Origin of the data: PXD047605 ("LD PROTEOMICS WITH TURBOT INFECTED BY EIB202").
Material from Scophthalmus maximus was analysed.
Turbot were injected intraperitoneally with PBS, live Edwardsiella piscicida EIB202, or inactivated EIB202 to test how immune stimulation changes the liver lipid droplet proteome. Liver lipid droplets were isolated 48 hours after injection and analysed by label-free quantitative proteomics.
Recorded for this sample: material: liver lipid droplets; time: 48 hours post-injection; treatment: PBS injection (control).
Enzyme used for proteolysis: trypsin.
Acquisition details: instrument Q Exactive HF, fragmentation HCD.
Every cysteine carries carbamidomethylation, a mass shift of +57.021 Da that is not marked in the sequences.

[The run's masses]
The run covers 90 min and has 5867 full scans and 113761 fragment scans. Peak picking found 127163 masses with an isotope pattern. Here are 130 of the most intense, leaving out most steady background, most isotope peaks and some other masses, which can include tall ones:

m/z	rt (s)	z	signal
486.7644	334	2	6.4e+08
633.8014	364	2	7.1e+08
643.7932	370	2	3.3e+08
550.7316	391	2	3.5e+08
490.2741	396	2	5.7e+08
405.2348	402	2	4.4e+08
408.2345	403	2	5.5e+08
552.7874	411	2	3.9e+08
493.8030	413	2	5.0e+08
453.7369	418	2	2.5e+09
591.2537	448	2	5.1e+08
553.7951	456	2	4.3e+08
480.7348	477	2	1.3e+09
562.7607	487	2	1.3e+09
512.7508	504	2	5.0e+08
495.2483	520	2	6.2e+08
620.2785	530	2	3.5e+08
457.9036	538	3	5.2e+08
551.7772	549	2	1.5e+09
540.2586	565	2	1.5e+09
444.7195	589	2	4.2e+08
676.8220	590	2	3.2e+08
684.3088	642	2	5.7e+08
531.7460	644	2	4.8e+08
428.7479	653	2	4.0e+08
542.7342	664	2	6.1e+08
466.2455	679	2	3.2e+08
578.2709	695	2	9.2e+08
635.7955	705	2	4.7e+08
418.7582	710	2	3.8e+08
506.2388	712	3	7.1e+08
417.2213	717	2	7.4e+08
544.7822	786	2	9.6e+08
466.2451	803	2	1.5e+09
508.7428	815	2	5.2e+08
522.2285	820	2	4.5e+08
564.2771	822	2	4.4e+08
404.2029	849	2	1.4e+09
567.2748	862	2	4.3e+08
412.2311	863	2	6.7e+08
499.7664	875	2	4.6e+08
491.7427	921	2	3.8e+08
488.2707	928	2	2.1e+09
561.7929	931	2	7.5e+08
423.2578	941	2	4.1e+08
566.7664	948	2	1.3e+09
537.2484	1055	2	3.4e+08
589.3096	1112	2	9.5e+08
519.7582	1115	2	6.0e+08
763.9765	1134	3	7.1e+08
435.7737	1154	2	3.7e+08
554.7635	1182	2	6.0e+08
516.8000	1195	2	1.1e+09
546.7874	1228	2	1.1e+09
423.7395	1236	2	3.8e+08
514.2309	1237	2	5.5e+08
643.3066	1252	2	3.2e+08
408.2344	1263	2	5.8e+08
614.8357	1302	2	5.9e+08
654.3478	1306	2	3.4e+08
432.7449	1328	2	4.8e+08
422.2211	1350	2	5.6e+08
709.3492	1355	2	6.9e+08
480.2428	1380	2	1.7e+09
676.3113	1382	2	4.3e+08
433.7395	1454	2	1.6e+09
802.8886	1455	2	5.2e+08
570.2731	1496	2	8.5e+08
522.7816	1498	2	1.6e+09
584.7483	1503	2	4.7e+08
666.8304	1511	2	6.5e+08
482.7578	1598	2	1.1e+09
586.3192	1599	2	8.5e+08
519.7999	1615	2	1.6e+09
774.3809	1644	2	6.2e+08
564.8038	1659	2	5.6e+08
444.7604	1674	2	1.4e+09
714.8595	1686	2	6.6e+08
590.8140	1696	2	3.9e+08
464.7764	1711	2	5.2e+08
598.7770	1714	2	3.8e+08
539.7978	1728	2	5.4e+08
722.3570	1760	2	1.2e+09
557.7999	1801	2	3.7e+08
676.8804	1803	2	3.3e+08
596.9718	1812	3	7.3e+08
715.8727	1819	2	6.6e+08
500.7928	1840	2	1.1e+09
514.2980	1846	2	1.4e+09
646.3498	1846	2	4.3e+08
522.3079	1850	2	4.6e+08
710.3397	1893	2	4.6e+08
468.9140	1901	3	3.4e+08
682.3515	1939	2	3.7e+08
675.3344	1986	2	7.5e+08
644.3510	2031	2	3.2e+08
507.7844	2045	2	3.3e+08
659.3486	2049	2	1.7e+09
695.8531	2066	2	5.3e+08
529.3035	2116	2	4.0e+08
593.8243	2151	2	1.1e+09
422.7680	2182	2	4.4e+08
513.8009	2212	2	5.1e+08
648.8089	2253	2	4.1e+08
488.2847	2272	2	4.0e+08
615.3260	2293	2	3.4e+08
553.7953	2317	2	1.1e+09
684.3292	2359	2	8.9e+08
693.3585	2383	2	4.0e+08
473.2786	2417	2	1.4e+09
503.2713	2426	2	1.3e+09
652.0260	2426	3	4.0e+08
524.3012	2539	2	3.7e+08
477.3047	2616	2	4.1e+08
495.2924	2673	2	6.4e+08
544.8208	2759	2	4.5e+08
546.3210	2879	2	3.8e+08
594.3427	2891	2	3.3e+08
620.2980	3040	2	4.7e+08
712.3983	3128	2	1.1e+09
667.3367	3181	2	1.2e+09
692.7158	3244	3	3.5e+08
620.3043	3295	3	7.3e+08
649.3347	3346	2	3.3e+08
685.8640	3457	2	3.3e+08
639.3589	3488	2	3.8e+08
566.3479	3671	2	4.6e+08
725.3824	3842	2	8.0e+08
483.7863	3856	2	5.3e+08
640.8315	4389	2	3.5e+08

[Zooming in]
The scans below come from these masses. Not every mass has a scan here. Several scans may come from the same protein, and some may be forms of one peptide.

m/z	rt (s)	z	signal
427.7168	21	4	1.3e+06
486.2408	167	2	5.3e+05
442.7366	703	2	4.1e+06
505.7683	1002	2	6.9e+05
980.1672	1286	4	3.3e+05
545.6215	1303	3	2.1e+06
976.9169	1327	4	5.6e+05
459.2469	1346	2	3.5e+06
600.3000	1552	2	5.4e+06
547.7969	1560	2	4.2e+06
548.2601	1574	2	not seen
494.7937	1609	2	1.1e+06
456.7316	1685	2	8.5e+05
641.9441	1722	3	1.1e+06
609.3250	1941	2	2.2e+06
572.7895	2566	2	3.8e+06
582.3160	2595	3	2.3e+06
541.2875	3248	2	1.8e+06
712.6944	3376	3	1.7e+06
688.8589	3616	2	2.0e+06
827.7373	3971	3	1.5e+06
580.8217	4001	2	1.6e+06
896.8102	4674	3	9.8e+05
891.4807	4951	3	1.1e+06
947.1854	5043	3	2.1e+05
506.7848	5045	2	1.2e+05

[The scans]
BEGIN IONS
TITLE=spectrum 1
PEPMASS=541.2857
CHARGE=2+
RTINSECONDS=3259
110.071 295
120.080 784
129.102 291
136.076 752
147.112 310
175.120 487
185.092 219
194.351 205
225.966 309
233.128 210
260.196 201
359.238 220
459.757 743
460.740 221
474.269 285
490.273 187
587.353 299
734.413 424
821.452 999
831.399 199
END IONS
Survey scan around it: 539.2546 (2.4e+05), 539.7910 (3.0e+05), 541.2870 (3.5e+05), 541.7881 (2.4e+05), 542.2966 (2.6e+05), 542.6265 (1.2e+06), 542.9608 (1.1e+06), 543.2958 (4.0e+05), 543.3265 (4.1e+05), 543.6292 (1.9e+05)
Assignments: y1 at 175.120; y3 at 359.238; y4 at 474.269; y5 at 587.353; y7 at 821.452; y8++ at 459.757; a2 at 233.128; int PS at 185.092; Imm-F at 120.080; Imm-Y at 136.076
Proposed peptide: YPSFIDALR
Est. probability: 0.99
Protein: Pescadillo homolog (PES1, A0A6A4SI73)

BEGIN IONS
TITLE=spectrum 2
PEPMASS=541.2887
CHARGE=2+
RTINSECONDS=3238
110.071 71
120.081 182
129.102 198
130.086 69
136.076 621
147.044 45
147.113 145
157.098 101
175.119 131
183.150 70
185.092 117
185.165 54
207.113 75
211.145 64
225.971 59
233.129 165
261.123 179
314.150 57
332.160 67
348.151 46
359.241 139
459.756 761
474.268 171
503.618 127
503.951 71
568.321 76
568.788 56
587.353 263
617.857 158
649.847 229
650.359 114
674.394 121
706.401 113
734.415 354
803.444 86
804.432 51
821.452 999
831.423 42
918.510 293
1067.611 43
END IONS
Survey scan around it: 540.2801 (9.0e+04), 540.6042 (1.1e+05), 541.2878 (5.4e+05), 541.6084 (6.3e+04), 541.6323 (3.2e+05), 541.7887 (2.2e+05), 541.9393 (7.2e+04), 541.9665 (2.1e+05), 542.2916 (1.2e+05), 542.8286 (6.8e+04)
Same precursor as scan 1 and at about the same time. Shared peaks include scan 1's y1, y3, y4, y5, y7 and y8++.
Assignments: y1 at 175.119; y3 at 359.241; y4 at 474.268; y5 at 587.353; y6 at 734.415; y7 at 821.452; y8 at 918.510; y8++ at 459.756; b2 at 261.123; b3 at 348.151; y7-H2O at 803.444; y7-NH3 at 804.432; a2 at 233.129; int PS-CO at 157.098; int PS at 185.092; int PSF-H2O at 314.150; int PSF at 332.160; Imm-F at 120.081; Imm-Y at 136.076
Proposed peptide: YPSFIDALR
Est. probability: 0.99
Protein: Pescadillo homolog (PES1, A0A6A4SI73)

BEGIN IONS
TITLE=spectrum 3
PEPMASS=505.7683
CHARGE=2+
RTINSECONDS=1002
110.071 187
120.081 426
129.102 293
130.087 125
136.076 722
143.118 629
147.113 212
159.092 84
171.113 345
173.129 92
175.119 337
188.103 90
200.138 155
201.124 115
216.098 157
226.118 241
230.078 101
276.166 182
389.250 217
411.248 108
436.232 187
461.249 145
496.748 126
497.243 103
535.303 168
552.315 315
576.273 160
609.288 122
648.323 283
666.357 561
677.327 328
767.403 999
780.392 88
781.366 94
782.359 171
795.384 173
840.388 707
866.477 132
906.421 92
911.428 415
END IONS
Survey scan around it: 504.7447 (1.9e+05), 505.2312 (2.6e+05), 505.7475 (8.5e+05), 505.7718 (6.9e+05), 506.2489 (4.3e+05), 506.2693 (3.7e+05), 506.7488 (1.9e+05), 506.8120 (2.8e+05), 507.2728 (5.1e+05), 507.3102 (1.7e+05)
Assignments: y1 at 175.119; y2 at 276.166; y3 at 389.250; y4 at 552.315; y5 at 666.357; y6 at 767.403; y7 at 866.477; b3-H2O at 226.118; Imm-Y at 136.076
Proposed peptide: GSVTNYITR
Est. probability: 0.99
Protein: Pescadillo homolog (PES1, A0A6A4SI73)
Probably mixed in: VAYTDWQK (2+), giving y1 at 147.113; b2 at 171.113; y3 at 461.249; y4 at 576.273; y5 at 677.327; y6 at 840.388; y7 at 911.428

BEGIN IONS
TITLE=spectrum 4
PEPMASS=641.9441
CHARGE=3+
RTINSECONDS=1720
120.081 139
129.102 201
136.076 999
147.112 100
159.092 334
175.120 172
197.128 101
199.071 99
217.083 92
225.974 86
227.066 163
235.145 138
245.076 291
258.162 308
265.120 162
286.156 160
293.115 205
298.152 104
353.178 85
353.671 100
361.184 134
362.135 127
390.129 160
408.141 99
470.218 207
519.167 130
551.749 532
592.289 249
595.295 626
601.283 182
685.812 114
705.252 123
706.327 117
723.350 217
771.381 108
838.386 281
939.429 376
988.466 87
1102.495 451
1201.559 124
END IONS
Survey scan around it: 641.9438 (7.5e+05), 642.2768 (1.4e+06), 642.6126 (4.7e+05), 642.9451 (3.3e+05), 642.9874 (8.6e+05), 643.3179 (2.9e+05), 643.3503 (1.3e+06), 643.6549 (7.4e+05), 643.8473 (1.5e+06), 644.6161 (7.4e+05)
Assignments: y1 at 175.120; y3 at 361.184; y5 at 595.295; y5++ at 298.152; y6 at 723.350; y7 at 838.386; y8 at 939.429; y8++ at 470.218; y9 at 1102.495; y9++ at 551.749; y10 at 1201.559; y10++ at 601.283; b2 at 245.076; b3 at 408.141; y6-NH3 at 706.327; y6-H2O++ at 353.178; y6-NH3++ at 353.671; y11-NH3++ at 685.812; b2-H2O at 227.066; b3-H2O at 390.129; b4-H2O at 519.167; b5-H2O at 705.252; a2 at 217.083; int WV-CO at 258.162; int YT at 265.120; int WV at 286.156; int YE at 293.115; Imm-Y at 136.076; Imm-W at 159.092
Proposed peptide: EDYEWVYTDQPHADR
Est. probability: 0.99
Protein: Sphingolipid delta(4)-desaturase DES1 (degs1, A0A2U9CD45)

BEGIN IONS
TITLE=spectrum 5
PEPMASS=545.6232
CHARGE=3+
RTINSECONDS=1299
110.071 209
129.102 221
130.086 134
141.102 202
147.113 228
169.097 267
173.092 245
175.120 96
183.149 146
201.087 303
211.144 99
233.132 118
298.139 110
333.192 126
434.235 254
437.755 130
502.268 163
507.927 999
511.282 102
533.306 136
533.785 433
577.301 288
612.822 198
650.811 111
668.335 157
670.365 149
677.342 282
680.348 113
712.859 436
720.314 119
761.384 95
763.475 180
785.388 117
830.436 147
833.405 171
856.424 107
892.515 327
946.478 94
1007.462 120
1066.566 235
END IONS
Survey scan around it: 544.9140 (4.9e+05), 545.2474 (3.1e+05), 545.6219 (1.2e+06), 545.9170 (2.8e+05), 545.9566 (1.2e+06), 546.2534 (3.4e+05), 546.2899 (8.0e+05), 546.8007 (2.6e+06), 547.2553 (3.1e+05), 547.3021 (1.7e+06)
Assignments: y1 at 175.120; y4 at 434.235; y5 at 533.306; y6 at 670.365; y7 at 785.388; y8 at 856.424; y10 at 1066.566; y10++ at 533.785; y11++ at 577.301; y12++ at 612.822; y13++ at 677.342; y14++ at 712.859; y15++ at 761.384; y15+++ at 507.927; b2 at 211.144; b14++ at 680.348; y13-H2O++ at 668.335; a2 at 183.149; int PA-CO at 141.102; int PA at 169.097; int AT at 173.092; int AE at 201.087; int PAE at 298.139; Imm-H at 110.071
Proposed peptide: IPAEASPLADHVSATR
Est. probability: 0.99
Protein: E3 ubiquitin-protein ligase MARCHF5 (MARCHF5, A0A8D3ASE6)

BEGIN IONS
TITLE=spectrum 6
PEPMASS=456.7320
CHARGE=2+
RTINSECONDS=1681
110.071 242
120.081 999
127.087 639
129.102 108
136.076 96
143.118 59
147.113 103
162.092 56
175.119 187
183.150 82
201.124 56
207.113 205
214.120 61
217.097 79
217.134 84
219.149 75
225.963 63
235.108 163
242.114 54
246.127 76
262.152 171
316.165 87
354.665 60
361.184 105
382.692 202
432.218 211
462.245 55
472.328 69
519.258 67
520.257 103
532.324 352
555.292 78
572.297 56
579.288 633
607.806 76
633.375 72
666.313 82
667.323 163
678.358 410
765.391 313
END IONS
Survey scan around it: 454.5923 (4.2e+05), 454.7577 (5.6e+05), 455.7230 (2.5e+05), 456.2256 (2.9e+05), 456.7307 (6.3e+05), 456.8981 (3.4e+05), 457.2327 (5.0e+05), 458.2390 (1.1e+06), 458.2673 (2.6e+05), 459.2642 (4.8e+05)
Assignments: y1 at 175.119; y3 at 361.184; y4 at 432.218; y5 at 579.288; y6 at 678.358; y7 at 765.391; b2 at 235.108; b2-H2O at 217.097; b3-H2O at 316.165; a2 at 207.113; Imm-F at 120.081
Proposed peptide: FSVFAGER
Est. probability: 0.99
Protein: Putative transmembrane emp24 domain-containing protein 11-like (si:ch211-255i20.3, A0A2U9C5B3)

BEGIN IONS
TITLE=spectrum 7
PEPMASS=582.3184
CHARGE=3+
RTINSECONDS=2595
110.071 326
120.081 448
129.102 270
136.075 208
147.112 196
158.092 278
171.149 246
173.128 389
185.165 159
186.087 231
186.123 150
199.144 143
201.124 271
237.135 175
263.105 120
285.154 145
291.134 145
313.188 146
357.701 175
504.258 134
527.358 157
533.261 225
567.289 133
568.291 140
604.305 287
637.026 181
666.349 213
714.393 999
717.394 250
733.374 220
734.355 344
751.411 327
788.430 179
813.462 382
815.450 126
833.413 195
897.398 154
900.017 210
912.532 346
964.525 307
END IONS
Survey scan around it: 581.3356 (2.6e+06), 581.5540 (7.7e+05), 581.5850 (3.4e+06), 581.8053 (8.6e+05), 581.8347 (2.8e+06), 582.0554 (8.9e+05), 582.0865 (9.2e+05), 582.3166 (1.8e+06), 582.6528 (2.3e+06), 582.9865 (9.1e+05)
Assignments: y1 at 147.112; y4 at 504.258; y6 at 714.393; y6++ at 357.701; y7 at 813.462; y8 at 912.532; b2 at 201.124; b7 at 734.355; b8 at 833.413; y1-H2O at 129.102; a2 at 173.128; int VV-CO at 171.149; int VV at 199.144; int NVV at 313.188; int PLGYH at 568.291; Imm-H at 110.071; Imm-F at 120.081; Imm-Y at 136.075
Proposed peptide: VTGSFQNVVVPLGYHK
Est. probability: 0.90
Protein: Regulation of nuclear pre-mRNA domain-containing protein 2 (F2P81_001974, A0A6A4TJS8)

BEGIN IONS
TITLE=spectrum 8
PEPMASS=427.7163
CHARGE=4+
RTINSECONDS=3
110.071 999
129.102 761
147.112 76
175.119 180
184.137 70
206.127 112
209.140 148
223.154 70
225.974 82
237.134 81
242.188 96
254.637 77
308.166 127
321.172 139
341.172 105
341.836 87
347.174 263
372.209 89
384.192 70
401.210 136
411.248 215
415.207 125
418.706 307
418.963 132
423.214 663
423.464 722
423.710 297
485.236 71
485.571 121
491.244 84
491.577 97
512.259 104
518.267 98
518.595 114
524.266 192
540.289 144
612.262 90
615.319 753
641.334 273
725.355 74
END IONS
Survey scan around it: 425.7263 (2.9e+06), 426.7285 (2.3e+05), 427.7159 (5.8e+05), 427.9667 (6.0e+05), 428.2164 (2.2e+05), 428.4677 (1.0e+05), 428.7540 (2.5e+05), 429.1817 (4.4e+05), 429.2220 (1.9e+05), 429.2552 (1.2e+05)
Assignments: y1 at 175.119; y3 at 411.248; y3++ at 206.127; y4 at 540.289; y5 at 641.334; y5++ at 321.172; y12+++ at 491.244; y13+++ at 524.266; b2 at 237.134; b4++ at 254.637; b7++ at 415.207; a2 at 209.140; prec-H2O++++ at 423.214; prec-NH3++++ at 423.464; Imm-H at 110.071; y12+++ iso1 at 491.577
Proposed peptide: HVDRPSHTHTEHVR
Est. probability: 0.99
Protein: a variant or close relative of Regulation of nuclear pre-mRNA domain-containing protein 2 (F2P81_001974, A0A6A4TJS8)

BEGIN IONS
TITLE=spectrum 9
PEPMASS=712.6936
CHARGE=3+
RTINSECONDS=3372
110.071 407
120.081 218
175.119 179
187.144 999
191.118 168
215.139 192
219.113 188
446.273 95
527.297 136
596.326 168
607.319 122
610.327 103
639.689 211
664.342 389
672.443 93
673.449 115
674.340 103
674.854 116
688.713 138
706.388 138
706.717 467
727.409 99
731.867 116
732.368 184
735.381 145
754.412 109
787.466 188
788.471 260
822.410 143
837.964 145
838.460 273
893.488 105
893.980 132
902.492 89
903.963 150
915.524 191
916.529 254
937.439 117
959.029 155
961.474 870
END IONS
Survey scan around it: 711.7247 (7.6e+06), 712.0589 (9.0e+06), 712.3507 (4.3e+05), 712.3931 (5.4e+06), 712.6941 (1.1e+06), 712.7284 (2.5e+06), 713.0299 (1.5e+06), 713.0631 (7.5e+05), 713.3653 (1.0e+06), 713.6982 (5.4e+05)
Assignments: y1 at 175.119; y5 at 607.319; y6 at 664.342; y7 at 735.381; y8 at 822.410; y9 at 937.439; y16++ at 903.963; y17++ at 961.474; b2 at 215.139; b6 at 727.409; a2 at 187.144; Imm-F at 120.081
Proposed peptide: TIDQLRPFLDDSAGGFVER
Est. probability: 0.99
Protein: Regulation of nuclear pre-mRNA domain-containing protein 2 (F2P81_001974, A0A6A4TJS8)

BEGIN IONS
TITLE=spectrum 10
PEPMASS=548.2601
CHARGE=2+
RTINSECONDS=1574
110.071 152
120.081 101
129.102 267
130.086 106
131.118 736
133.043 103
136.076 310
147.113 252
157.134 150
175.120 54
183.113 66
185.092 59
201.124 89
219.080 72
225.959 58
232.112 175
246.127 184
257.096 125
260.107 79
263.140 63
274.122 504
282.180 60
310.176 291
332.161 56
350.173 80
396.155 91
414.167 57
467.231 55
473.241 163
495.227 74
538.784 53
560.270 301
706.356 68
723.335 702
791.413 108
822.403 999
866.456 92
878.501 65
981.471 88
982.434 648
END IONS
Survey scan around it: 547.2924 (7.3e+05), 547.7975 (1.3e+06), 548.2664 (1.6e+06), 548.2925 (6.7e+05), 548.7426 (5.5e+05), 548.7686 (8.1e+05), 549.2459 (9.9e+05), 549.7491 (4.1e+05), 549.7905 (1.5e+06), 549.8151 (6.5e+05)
Assignments: y1 at 147.113; y2 at 310.176; y3 at 473.241; y4 at 560.270; y5 at 723.335; y6 at 822.403; y7 at 982.434; b2 at 274.122; y1-H2O at 129.102; y1-NH3 at 130.086; a2 at 246.127; int CV-CO at 232.112; int CV at 260.107; int VY at 263.140; int VYS-H2O at 332.161; int VYS at 350.173; int YSY-H2O at 396.155; int YSY at 414.167; Imm-C(cam) at 133.043; Imm-Y at 136.076
Proposed peptide: LCVYSYYK
Est. probability: 0.99
Protein: Regulation of nuclear pre-mRNA domain-containing protein 2 (F2P81_001974, A0A6A4TJS8)

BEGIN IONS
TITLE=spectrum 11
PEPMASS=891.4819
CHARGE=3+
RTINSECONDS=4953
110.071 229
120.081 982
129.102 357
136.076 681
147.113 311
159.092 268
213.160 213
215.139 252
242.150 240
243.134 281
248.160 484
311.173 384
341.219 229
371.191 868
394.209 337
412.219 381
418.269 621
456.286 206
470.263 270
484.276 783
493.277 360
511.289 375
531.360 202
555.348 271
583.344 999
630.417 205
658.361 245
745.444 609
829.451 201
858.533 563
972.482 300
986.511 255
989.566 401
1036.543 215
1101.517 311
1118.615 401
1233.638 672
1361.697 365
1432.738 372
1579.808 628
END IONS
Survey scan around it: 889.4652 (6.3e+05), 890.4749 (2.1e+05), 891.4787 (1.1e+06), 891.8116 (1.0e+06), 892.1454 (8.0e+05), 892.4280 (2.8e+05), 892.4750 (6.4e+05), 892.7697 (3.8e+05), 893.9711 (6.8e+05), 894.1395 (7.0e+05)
Assignments: y1 at 147.113; y2 at 248.160; y4 at 418.269; y6 at 630.417; y7 at 745.444; y8 at 858.533; y9 at 989.566; y10 at 1118.615; y11 at 1233.638; y12 at 1361.697; y13 at 1432.738; y14 at 1579.808; b2 at 243.134; b3 at 371.191; b4 at 484.276; b5 at 583.344; y1-H2O at 129.102; y19-H2O++ at 1036.543; a2 at 215.139; a5 at 555.348; int LV at 213.160; int QL at 242.150; int PVN at 311.173; int QLV at 341.219; int PVNT at 412.219; int EQLV at 470.263; int PVNTV at 511.289; Imm-F at 120.081
Proposed peptide: LEQLVPVNTVFAQDEMIDVIGITK
Est. probability: 0.75

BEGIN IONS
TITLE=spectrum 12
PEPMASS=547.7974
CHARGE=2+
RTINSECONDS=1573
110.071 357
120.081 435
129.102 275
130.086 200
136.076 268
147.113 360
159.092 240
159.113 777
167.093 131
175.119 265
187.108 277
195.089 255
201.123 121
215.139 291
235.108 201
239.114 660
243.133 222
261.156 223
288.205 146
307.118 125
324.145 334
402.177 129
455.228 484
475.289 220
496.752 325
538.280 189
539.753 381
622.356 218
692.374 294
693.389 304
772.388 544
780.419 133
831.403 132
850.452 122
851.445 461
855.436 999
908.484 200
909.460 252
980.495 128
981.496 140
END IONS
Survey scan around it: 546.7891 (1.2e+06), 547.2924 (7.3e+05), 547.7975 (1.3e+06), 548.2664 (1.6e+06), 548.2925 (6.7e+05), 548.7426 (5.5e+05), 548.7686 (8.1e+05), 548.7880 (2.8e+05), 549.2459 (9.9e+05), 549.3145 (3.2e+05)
Assignments: y1 at 147.113; y9 at 981.496; b8 at 851.445; y1-H2O at 129.102; y1-NH3 at 130.086
Proposed peptide: LGLM(+15.99)PPPEPK
Est. probability: 0.25
Close rivals: LSNYLETVR 0.25
The fragments do not clearly separate these candidates.
Protein: Regulation of nuclear pre-mRNA domain-containing protein 2 (F2P81_001974, A0A6A4TJS8), if the peptide is right

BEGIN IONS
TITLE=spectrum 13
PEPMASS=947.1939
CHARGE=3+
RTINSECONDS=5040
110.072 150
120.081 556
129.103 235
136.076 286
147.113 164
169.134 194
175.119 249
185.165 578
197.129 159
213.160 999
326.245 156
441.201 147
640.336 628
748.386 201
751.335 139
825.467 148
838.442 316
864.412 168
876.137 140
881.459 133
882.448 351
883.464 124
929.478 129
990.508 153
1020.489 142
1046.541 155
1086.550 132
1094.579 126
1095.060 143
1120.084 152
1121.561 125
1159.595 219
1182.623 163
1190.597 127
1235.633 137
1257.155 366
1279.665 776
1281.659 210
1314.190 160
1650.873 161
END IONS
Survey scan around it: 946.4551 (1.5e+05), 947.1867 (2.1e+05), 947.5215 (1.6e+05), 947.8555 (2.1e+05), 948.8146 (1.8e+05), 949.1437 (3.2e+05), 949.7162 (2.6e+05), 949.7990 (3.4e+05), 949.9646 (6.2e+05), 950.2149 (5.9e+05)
Assignments: y1 at 147.113; y6 at 748.386; y10 at 1182.623; y11 at 1279.665; y11++ at 640.336; y19++ at 1094.579; y22++ at 1257.155; y22+++ at 838.442; y23+++ at 876.137; b2 at 213.160; b3 at 326.245; y1-H2O at 129.103; a2 at 185.165; int PV-CO at 169.134; int PV at 197.129; int PVED at 441.201; int PVEDYF at 751.335; Imm-H at 110.072; Imm-F at 120.081; Imm-Y at 136.076
Proposed peptide: IVLPVEDYFLGVTLPPHLSPFVEEK selected as M+1
Est. probability: 0.90
Protein: Pescadillo homolog (PES1, A0A6A4SI73)

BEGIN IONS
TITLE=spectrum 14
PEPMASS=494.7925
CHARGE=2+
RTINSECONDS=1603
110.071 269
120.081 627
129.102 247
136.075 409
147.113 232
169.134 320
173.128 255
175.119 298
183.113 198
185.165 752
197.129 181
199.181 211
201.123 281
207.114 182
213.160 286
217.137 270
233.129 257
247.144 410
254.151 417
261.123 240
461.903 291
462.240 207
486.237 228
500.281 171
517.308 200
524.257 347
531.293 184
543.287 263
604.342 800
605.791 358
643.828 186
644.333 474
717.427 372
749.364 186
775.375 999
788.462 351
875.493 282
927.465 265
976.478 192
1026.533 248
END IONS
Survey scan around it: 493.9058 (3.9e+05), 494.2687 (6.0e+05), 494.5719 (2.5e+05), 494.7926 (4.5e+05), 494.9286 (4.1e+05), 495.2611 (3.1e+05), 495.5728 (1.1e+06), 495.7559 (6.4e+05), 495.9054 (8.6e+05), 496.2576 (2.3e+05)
Assignments: y1 at 175.119; y5 at 517.308; y6 at 604.342; y7 at 717.427; y8 at 788.462; y9 at 875.493; b2 at 201.123; y5-NH3 at 500.281; b2-H2O at 183.113; b3-H2O at 254.151; a2 at 173.128
Proposed peptide: LSALSASLAR
Est. probability: 0.99
Protein: Pescadillo homolog (PES1, A0A6A4SI73)

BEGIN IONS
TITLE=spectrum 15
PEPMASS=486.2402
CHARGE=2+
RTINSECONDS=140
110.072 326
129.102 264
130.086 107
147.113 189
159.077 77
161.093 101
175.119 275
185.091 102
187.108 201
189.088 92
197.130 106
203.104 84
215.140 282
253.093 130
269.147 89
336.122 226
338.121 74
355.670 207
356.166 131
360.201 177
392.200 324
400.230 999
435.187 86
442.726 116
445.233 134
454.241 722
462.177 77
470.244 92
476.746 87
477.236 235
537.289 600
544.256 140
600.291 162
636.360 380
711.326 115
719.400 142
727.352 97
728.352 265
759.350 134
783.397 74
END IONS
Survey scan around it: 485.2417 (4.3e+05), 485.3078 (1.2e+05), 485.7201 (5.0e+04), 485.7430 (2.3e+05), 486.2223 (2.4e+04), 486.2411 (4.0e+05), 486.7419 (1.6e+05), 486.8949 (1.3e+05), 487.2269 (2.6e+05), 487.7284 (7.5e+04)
Assignments: y1 at 175.119; y3 at 400.230; y4 at 537.289; y4++ at 269.147; y5 at 636.360; y6 at 783.397; y6++ at 392.200; y7++ at 442.726; b2 at 189.088; b3 at 336.122; b4 at 435.187; y6-CH4SO++ at 360.201; a2 at 161.093; prec-CH4SO++ at 454.241; prec-H2O++ at 477.236; Imm-H at 110.072
Proposed peptide: STM(+15.99)VHPQR
Est. probability: 0.90
Protein: Regulation of nuclear pre-mRNA domain-containing protein 2 (F2P81_001974, A0A6A4TJS8)

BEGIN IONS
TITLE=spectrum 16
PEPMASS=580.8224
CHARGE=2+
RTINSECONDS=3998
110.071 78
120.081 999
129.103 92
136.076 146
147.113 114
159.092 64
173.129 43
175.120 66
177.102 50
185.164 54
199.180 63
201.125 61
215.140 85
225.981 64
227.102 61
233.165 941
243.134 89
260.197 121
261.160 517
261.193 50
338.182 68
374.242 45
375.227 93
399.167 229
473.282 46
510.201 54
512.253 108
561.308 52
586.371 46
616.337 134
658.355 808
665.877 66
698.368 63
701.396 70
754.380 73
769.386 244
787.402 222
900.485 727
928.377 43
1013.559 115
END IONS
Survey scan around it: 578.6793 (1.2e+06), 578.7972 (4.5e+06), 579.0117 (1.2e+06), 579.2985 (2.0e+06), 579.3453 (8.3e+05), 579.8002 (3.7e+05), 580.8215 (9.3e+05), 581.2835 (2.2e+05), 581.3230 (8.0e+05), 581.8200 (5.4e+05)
Assignments: y1 at 147.113; y2 at 260.197; y3 at 375.227; y4 at 561.308; y5 at 658.355; y6 at 787.402; y7 at 900.485; y8 at 1013.559; b2 at 261.160; b3 at 374.242; y1-H2O at 129.103; y6-H2O at 769.386; a2 at 233.165; int LE-CO at 215.140; int EP at 227.102; int LE at 243.134; int PWD at 399.167; int PWDI at 512.253; Imm-F at 120.081; Imm-W at 159.092
Proposed peptide: FLLEPWDIK
Est. probability: 0.99
Protein: Putative transmembrane emp24 domain-containing protein 11-like (si:ch211-255i20.3, A0A2U9C5B3)

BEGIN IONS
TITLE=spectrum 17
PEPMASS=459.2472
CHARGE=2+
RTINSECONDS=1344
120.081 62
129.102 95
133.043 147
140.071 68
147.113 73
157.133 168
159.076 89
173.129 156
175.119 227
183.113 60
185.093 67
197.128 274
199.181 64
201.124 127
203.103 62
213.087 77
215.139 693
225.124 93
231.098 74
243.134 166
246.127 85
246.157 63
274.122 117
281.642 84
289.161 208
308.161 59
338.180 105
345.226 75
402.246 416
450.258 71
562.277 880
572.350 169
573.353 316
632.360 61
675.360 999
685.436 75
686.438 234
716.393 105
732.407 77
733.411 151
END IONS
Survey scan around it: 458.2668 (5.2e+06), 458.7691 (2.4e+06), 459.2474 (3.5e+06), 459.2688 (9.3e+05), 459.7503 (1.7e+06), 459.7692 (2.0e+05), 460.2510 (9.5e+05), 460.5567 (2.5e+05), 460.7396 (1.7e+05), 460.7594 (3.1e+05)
Assignments: y1 at 175.119; y2 at 289.161; y3 at 402.246; y4 at 562.277; y4++ at 281.642; y5 at 675.360; y5++ at 338.180; b2 at 243.134; b2-H2O at 225.124; a2 at 215.139; int LC-CO at 246.127; int LC at 274.122; Imm-C(cam) at 133.043
Proposed peptide: EILCINR
Est. probability: 0.90
Protein: Regulation of nuclear pre-mRNA domain-containing protein 2 (F2P81_001974, A0A6A4TJS8)

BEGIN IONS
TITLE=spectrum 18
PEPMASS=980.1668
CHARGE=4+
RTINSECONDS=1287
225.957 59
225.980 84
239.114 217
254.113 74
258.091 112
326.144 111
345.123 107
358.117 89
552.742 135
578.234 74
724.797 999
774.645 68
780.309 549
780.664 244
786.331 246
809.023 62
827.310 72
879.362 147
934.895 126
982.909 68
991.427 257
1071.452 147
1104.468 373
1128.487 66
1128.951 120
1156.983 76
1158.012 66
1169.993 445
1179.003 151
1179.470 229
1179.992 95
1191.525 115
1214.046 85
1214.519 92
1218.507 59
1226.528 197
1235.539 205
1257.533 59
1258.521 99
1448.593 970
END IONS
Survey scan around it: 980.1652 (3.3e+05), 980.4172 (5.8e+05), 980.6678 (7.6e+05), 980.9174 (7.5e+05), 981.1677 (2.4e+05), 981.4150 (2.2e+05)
Assignments: y4 at 578.234; y6 at 780.309; y7 at 879.362; y9 at 1104.468; y9++ at 552.742; y10 at 1191.525; y12 at 1448.593; y12++ at 724.797; b2 at 239.114; b3 at 326.144; b7 at 827.310; b11 at 1257.533; b16++ at 934.895; b17++ at 991.427; b18++ at 1071.452; b19++ at 1128.487; b20++ at 1179.003; b20+++ at 786.331; b21++ at 1235.539; b17-NH3++ at 982.909; b20-H2O++ at 1169.993; b21-H2O++ at 1226.528; int PC at 258.091; int PCS at 345.123
Proposed peptide: THSPECDSNTKPEQEQICNTIPCSPQVSDENCR
Est. probability: 0.90
Protein: a variant or close relative of Regulation of nuclear pre-mRNA domain-containing protein 2 (F2P81_001974, A0A6A4TJS8)

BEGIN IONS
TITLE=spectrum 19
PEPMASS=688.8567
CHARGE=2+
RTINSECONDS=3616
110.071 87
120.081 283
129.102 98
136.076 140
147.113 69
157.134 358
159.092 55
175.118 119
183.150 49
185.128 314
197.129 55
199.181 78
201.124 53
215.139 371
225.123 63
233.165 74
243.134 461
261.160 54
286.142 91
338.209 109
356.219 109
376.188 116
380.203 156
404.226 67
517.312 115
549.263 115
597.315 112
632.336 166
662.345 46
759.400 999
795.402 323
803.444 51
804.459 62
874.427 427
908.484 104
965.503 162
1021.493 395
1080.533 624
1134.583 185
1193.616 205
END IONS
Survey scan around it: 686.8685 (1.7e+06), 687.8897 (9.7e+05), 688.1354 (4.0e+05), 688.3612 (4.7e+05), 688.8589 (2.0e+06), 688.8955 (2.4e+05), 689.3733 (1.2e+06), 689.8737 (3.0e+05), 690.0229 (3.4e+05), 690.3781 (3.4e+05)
Assignments: y1 at 175.118; y5 at 549.263; y6 at 662.345; y7 at 759.400; y7++ at 380.203; y8 at 874.427; y9 at 1021.493; y10 at 1134.583; b2 at 243.134; b3 at 356.219; b2-H2O at 225.123; b3-H2O at 338.209; a2 at 215.139; int LF-CO at 233.165; int LF at 261.160; int LFD at 376.188; Imm-F at 120.081
Proposed peptide: ELLFDPLGSTER
Est. probability: 0.99
Protein: C3H1-type domain-containing protein (F2P81_022054, A0A6A4RT40)

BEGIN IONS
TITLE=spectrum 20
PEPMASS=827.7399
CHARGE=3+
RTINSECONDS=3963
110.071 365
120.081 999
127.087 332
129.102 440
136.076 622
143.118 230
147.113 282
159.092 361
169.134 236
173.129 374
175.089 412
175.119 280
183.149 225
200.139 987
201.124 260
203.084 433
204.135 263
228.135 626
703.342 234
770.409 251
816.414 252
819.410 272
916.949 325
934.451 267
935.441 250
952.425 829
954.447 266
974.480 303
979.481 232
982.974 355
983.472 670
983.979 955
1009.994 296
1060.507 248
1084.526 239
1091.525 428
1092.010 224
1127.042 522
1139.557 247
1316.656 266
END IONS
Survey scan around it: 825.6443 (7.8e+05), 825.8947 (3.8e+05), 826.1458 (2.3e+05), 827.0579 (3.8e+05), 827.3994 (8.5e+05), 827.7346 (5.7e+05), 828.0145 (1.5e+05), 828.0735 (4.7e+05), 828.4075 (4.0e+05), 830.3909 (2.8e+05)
Assignments: no assignments
Proposed peptide: not identified

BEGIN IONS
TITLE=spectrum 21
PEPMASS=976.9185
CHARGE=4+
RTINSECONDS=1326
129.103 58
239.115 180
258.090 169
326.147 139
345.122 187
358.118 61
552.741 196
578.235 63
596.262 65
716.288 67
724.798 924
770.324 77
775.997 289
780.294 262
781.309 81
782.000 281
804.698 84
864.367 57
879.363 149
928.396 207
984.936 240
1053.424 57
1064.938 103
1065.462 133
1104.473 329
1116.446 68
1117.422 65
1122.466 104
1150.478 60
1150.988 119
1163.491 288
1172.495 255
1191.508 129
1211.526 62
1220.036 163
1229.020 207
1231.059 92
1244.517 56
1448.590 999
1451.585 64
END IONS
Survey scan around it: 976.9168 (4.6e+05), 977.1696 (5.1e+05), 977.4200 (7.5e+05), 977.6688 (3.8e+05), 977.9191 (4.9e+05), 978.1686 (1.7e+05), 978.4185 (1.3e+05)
Assignments: y4 at 578.235; y6 at 780.294; y7 at 879.363; y9 at 1104.473; y9++ at 552.741; y10 at 1191.508; y10++ at 596.262; y12 at 1448.590; y12++ at 724.798; b2 at 239.115; b3 at 326.147; b11 at 1244.517; b15++ at 864.367; b16++ at 928.396; b17++ at 984.936; b20++ at 1172.495; b20+++ at 782.000; y12-NH3++ at 716.288; b20-H2O++ at 1163.491; b21-H2O++ at 1220.036; int PC at 258.090; int PCS at 345.122
Proposed peptide: THSPECDSTTKPEQEQICNTIPCSPQVSDENCR
Est. probability: 0.90
Protein: Regulation of nuclear pre-mRNA domain-containing protein 2 (F2P81_001974, A0A6A4TJS8)

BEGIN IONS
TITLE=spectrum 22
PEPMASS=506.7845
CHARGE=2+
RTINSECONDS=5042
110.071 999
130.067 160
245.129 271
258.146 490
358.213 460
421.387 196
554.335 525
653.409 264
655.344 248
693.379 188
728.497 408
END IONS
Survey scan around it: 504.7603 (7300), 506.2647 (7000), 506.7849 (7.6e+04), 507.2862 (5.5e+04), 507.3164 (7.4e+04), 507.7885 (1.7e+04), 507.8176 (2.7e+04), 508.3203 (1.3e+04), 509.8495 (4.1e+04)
Assignments: y5 at 655.344; b2 at 245.129; b3 at 358.213; b5-H2O at 554.335; Imm-H at 110.071
Proposed peptide: LMLLTHER
Est. probability: 0.80
Protein: E3 ubiquitin-protein ligase MARCHF5 (MARCHF5, A0A8D3ASE6), if the peptide is right

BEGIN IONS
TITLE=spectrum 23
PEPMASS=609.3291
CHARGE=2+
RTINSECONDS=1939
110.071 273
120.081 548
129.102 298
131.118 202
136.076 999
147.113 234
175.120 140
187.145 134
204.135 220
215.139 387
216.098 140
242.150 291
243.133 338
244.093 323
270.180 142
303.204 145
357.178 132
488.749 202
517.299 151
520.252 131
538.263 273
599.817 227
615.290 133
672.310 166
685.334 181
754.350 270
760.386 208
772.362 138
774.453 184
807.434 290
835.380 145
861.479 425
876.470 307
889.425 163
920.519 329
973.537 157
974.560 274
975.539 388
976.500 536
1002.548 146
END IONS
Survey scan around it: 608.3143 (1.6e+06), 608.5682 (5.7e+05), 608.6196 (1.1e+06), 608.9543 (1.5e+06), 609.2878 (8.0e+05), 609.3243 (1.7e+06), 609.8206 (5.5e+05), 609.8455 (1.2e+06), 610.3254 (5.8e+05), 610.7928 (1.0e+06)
Assignments: y1 at 175.120; y8 at 774.453; y9 at 861.479; y10 at 974.560; b2 at 244.093; b3 at 357.178; a2 at 216.098
Proposed peptide: NELSGTLGGLTR
Est. probability: 0.70
Protein: Regulation of nuclear pre-mRNA domain-containing protein 2 (F2P81_001974, A0A6A4TJS8), if the peptide is right
Probably mixed in: HIDTAFSYENEVDVGK (3+), giving y1 at 147.113; y2 at 204.135; y3 at 303.204; y5 at 517.299; b5 at 538.263; b6 at 685.334; y7 at 760.386; b7 at 772.362; y8 at 889.425

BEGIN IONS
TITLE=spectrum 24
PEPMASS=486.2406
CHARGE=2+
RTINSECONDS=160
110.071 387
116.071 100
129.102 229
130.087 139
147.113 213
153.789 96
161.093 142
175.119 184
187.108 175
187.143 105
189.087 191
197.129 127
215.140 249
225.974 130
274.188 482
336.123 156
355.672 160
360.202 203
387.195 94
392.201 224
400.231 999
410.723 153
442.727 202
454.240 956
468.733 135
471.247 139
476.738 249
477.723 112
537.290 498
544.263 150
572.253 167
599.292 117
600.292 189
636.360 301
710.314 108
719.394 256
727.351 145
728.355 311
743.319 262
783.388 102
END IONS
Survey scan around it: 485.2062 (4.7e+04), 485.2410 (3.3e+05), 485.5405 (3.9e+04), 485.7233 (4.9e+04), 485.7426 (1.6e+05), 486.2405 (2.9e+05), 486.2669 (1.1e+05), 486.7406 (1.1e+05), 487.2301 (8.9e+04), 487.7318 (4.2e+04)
The same precursor as scan 15 and at about the same time. Shared peaks include that scan's b3, y1, y3, y4, y5, y6, y6++ and y7++.
Assignments: y1 at 175.119; y3 at 400.231; y4 at 537.290; y5 at 636.360; y6 at 783.388; y6++ at 392.201; y7++ at 442.727; b2 at 189.087; b3 at 336.123; b5 at 572.253; y6-CH4SO at 719.394; y6-CH4SO++ at 360.202; y7-CH4SO++ at 410.723; a2 at 161.093; prec-CH4SO++ at 454.240; prec-NH3++ at 477.723; Imm-H at 110.071
Proposed peptide: STM(+15.99)VHPQR
Est. probability: 0.95
Protein: Regulation of nuclear pre-mRNA domain-containing protein 2 (F2P81_001974, A0A6A4TJS8)

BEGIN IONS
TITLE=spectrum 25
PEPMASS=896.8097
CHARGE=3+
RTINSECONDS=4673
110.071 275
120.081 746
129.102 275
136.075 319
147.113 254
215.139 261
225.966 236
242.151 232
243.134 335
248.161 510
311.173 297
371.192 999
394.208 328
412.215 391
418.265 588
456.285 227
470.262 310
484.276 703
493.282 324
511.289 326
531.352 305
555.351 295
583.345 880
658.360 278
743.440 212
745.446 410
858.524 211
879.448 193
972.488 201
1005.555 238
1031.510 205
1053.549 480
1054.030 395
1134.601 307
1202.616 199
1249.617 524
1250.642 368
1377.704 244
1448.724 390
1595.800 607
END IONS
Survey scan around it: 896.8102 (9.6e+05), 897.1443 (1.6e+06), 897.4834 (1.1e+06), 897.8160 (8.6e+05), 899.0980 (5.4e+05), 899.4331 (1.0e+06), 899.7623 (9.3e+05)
Assignments: y1 at 147.113; y2 at 248.161; y4 at 418.265; y5 at 531.352; y7 at 745.446; y8 at 858.524; y9 at 1005.555; y10 at 1134.601; y11 at 1249.617; y12 at 1377.704; y13 at 1448.724; y14 at 1595.800; y19++ at 1053.549; b2 at 243.134; b3 at 371.192; b4 at 484.276; b5 at 583.345; y1-H2O at 129.102; a2 at 215.139; a5 at 555.351; int QL at 242.151; int PVN at 311.173; int PVNT at 412.215; int EQLV at 470.262; int PVNTV at 511.289; int PVNTVF at 658.360; Imm-F at 120.081
Proposed peptide: LEQLVPVNTVFAQDEM(+15.99)IDVIGITK
Est. probability: 0.75

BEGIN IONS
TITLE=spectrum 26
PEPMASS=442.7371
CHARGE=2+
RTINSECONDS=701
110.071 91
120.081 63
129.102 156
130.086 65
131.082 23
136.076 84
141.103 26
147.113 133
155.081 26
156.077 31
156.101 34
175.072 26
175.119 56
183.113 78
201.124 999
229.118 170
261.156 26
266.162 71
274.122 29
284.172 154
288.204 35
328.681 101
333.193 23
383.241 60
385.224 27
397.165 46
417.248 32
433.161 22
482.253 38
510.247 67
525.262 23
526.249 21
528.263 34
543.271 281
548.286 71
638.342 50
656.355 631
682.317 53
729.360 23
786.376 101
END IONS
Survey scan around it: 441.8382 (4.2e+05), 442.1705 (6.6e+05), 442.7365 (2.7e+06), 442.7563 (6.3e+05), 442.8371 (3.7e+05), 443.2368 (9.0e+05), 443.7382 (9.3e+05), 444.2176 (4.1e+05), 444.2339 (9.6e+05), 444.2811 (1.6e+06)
Assignments: y1 at 147.113; y2 at 284.172; y3 at 383.241; y4 at 543.271; y5 at 656.355; y5++ at 328.681; y6++ at 385.224; b2 at 229.118; y1-H2O at 129.102; y1-NH3 at 130.086; y2-H2O at 266.162; y4-H2O at 525.262; y4-NH3 at 526.249; a2 at 201.124; int IC at 274.122; int CVH at 397.165; int ICVH at 510.247; Imm-H at 110.071
Proposed peptide: DIICVHK
Est. probability: 0.95
Protein: Regulation of nuclear pre-mRNA domain-containing protein 2 (F2P81_001974, A0A6A4TJS8)

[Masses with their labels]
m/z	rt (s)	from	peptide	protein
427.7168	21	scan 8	HVDRPSHTHTEHVR	a variant or close relative of Regulation of nuclear pre-mRNA domain-containing protein 2 (A0A6A4TJS8)
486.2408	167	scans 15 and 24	STM(+15.99)VHPQR	Regulation of nuclear pre-mRNA domain-containing protein 2 (A0A6A4TJS8)
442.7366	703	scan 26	DIICVHK	Regulation of nuclear pre-mRNA domain-containing protein 2 (A0A6A4TJS8)
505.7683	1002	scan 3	GSVTNYITR	PES1
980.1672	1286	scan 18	THSPECDSNTKPEQEQICNTIPCSPQVSDENCR	a variant or close relative of Regulation of nuclear pre-mRNA domain-containing protein 2 (A0A6A4TJS8)
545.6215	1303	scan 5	IPAEASPLADHVSATR	MARCHF5
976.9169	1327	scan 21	THSPECDSTTKPEQEQICNTIPCSPQVSDENCR	Regulation of nuclear pre-mRNA domain-containing protein 2 (A0A6A4TJS8)
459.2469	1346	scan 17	EILCINR	Regulation of nuclear pre-mRNA domain-containing protein 2 (A0A6A4TJS8)
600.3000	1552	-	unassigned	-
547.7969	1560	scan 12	LGLM(+15.99)PPPEPK (only a guess)	Regulation of nuclear pre-mRNA domain-containing protein 2 (A0A6A4TJS8), if the peptide is right
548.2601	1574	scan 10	LCVYSYYK	Regulation of nuclear pre-mRNA domain-containing protein 2 (A0A6A4TJS8)
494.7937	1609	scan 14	LSALSASLAR	PES1
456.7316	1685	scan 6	FSVFAGER	si:ch211-255i20.3
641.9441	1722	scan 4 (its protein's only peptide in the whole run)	EDYEWVYTDQPHADR	degs1 (rests on one peptide)
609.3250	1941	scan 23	NELSGTLGGLTR (uncertain)	Regulation of nuclear pre-mRNA domain-containing protein 2 (A0A6A4TJS8), if the peptide is right
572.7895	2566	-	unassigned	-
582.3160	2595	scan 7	VTGSFQNVVVPLGYHK	Regulation of nuclear pre-mRNA domain-containing protein 2 (A0A6A4TJS8)
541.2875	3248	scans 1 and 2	YPSFIDALR	PES1
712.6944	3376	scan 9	TIDQLRPFLDDSAGGFVER	Regulation of nuclear pre-mRNA domain-containing protein 2 (A0A6A4TJS8)
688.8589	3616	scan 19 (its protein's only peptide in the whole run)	ELLFDPLGSTER	C3H1-type domain-containing protein (A0A6A4RT40) (rests on one peptide)
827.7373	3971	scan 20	unassigned	-
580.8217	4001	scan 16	FLLEPWDIK	si:ch211-255i20.3
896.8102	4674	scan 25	LEQLVPVNTVFAQDEM(+15.99)IDVIGITK (uncertain)	-
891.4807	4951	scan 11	LEQLVPVNTVFAQDEMIDVIGITK (uncertain)	-
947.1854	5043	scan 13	IVLPVEDYFLGVTLPPHLSPFVEEK selected as M+1	PES1
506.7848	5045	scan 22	LMLLTHER (uncertain)	MARCHF5, if the peptide is right

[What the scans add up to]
- Scans 1, 2, 3, 13 and 14: 4 peptides of Pescadillo homolog (PES1, A0A6A4SI73). These scans cover residues 12-20, 124-132, 277-286 and 407-431 of its 1033 residues.
- Scans 6 and 16: 2 peptides of Putative transmembrane emp24 domain-containing protein 11-like (si:ch211-255i20.3, A0A2U9C5B3). These scans cover residues 46-54 and 108-115 of its 214 residues.
- Scans 7, 8, 9, 10, 15, 17, 18, 21, 24 and 26: 9 peptides of Regulation of nuclear pre-mRNA domain-containing protein 2 (F2P81_001974, A0A6A4TJS8) or of its close relatives. Scans 12 and 23 may belong here too.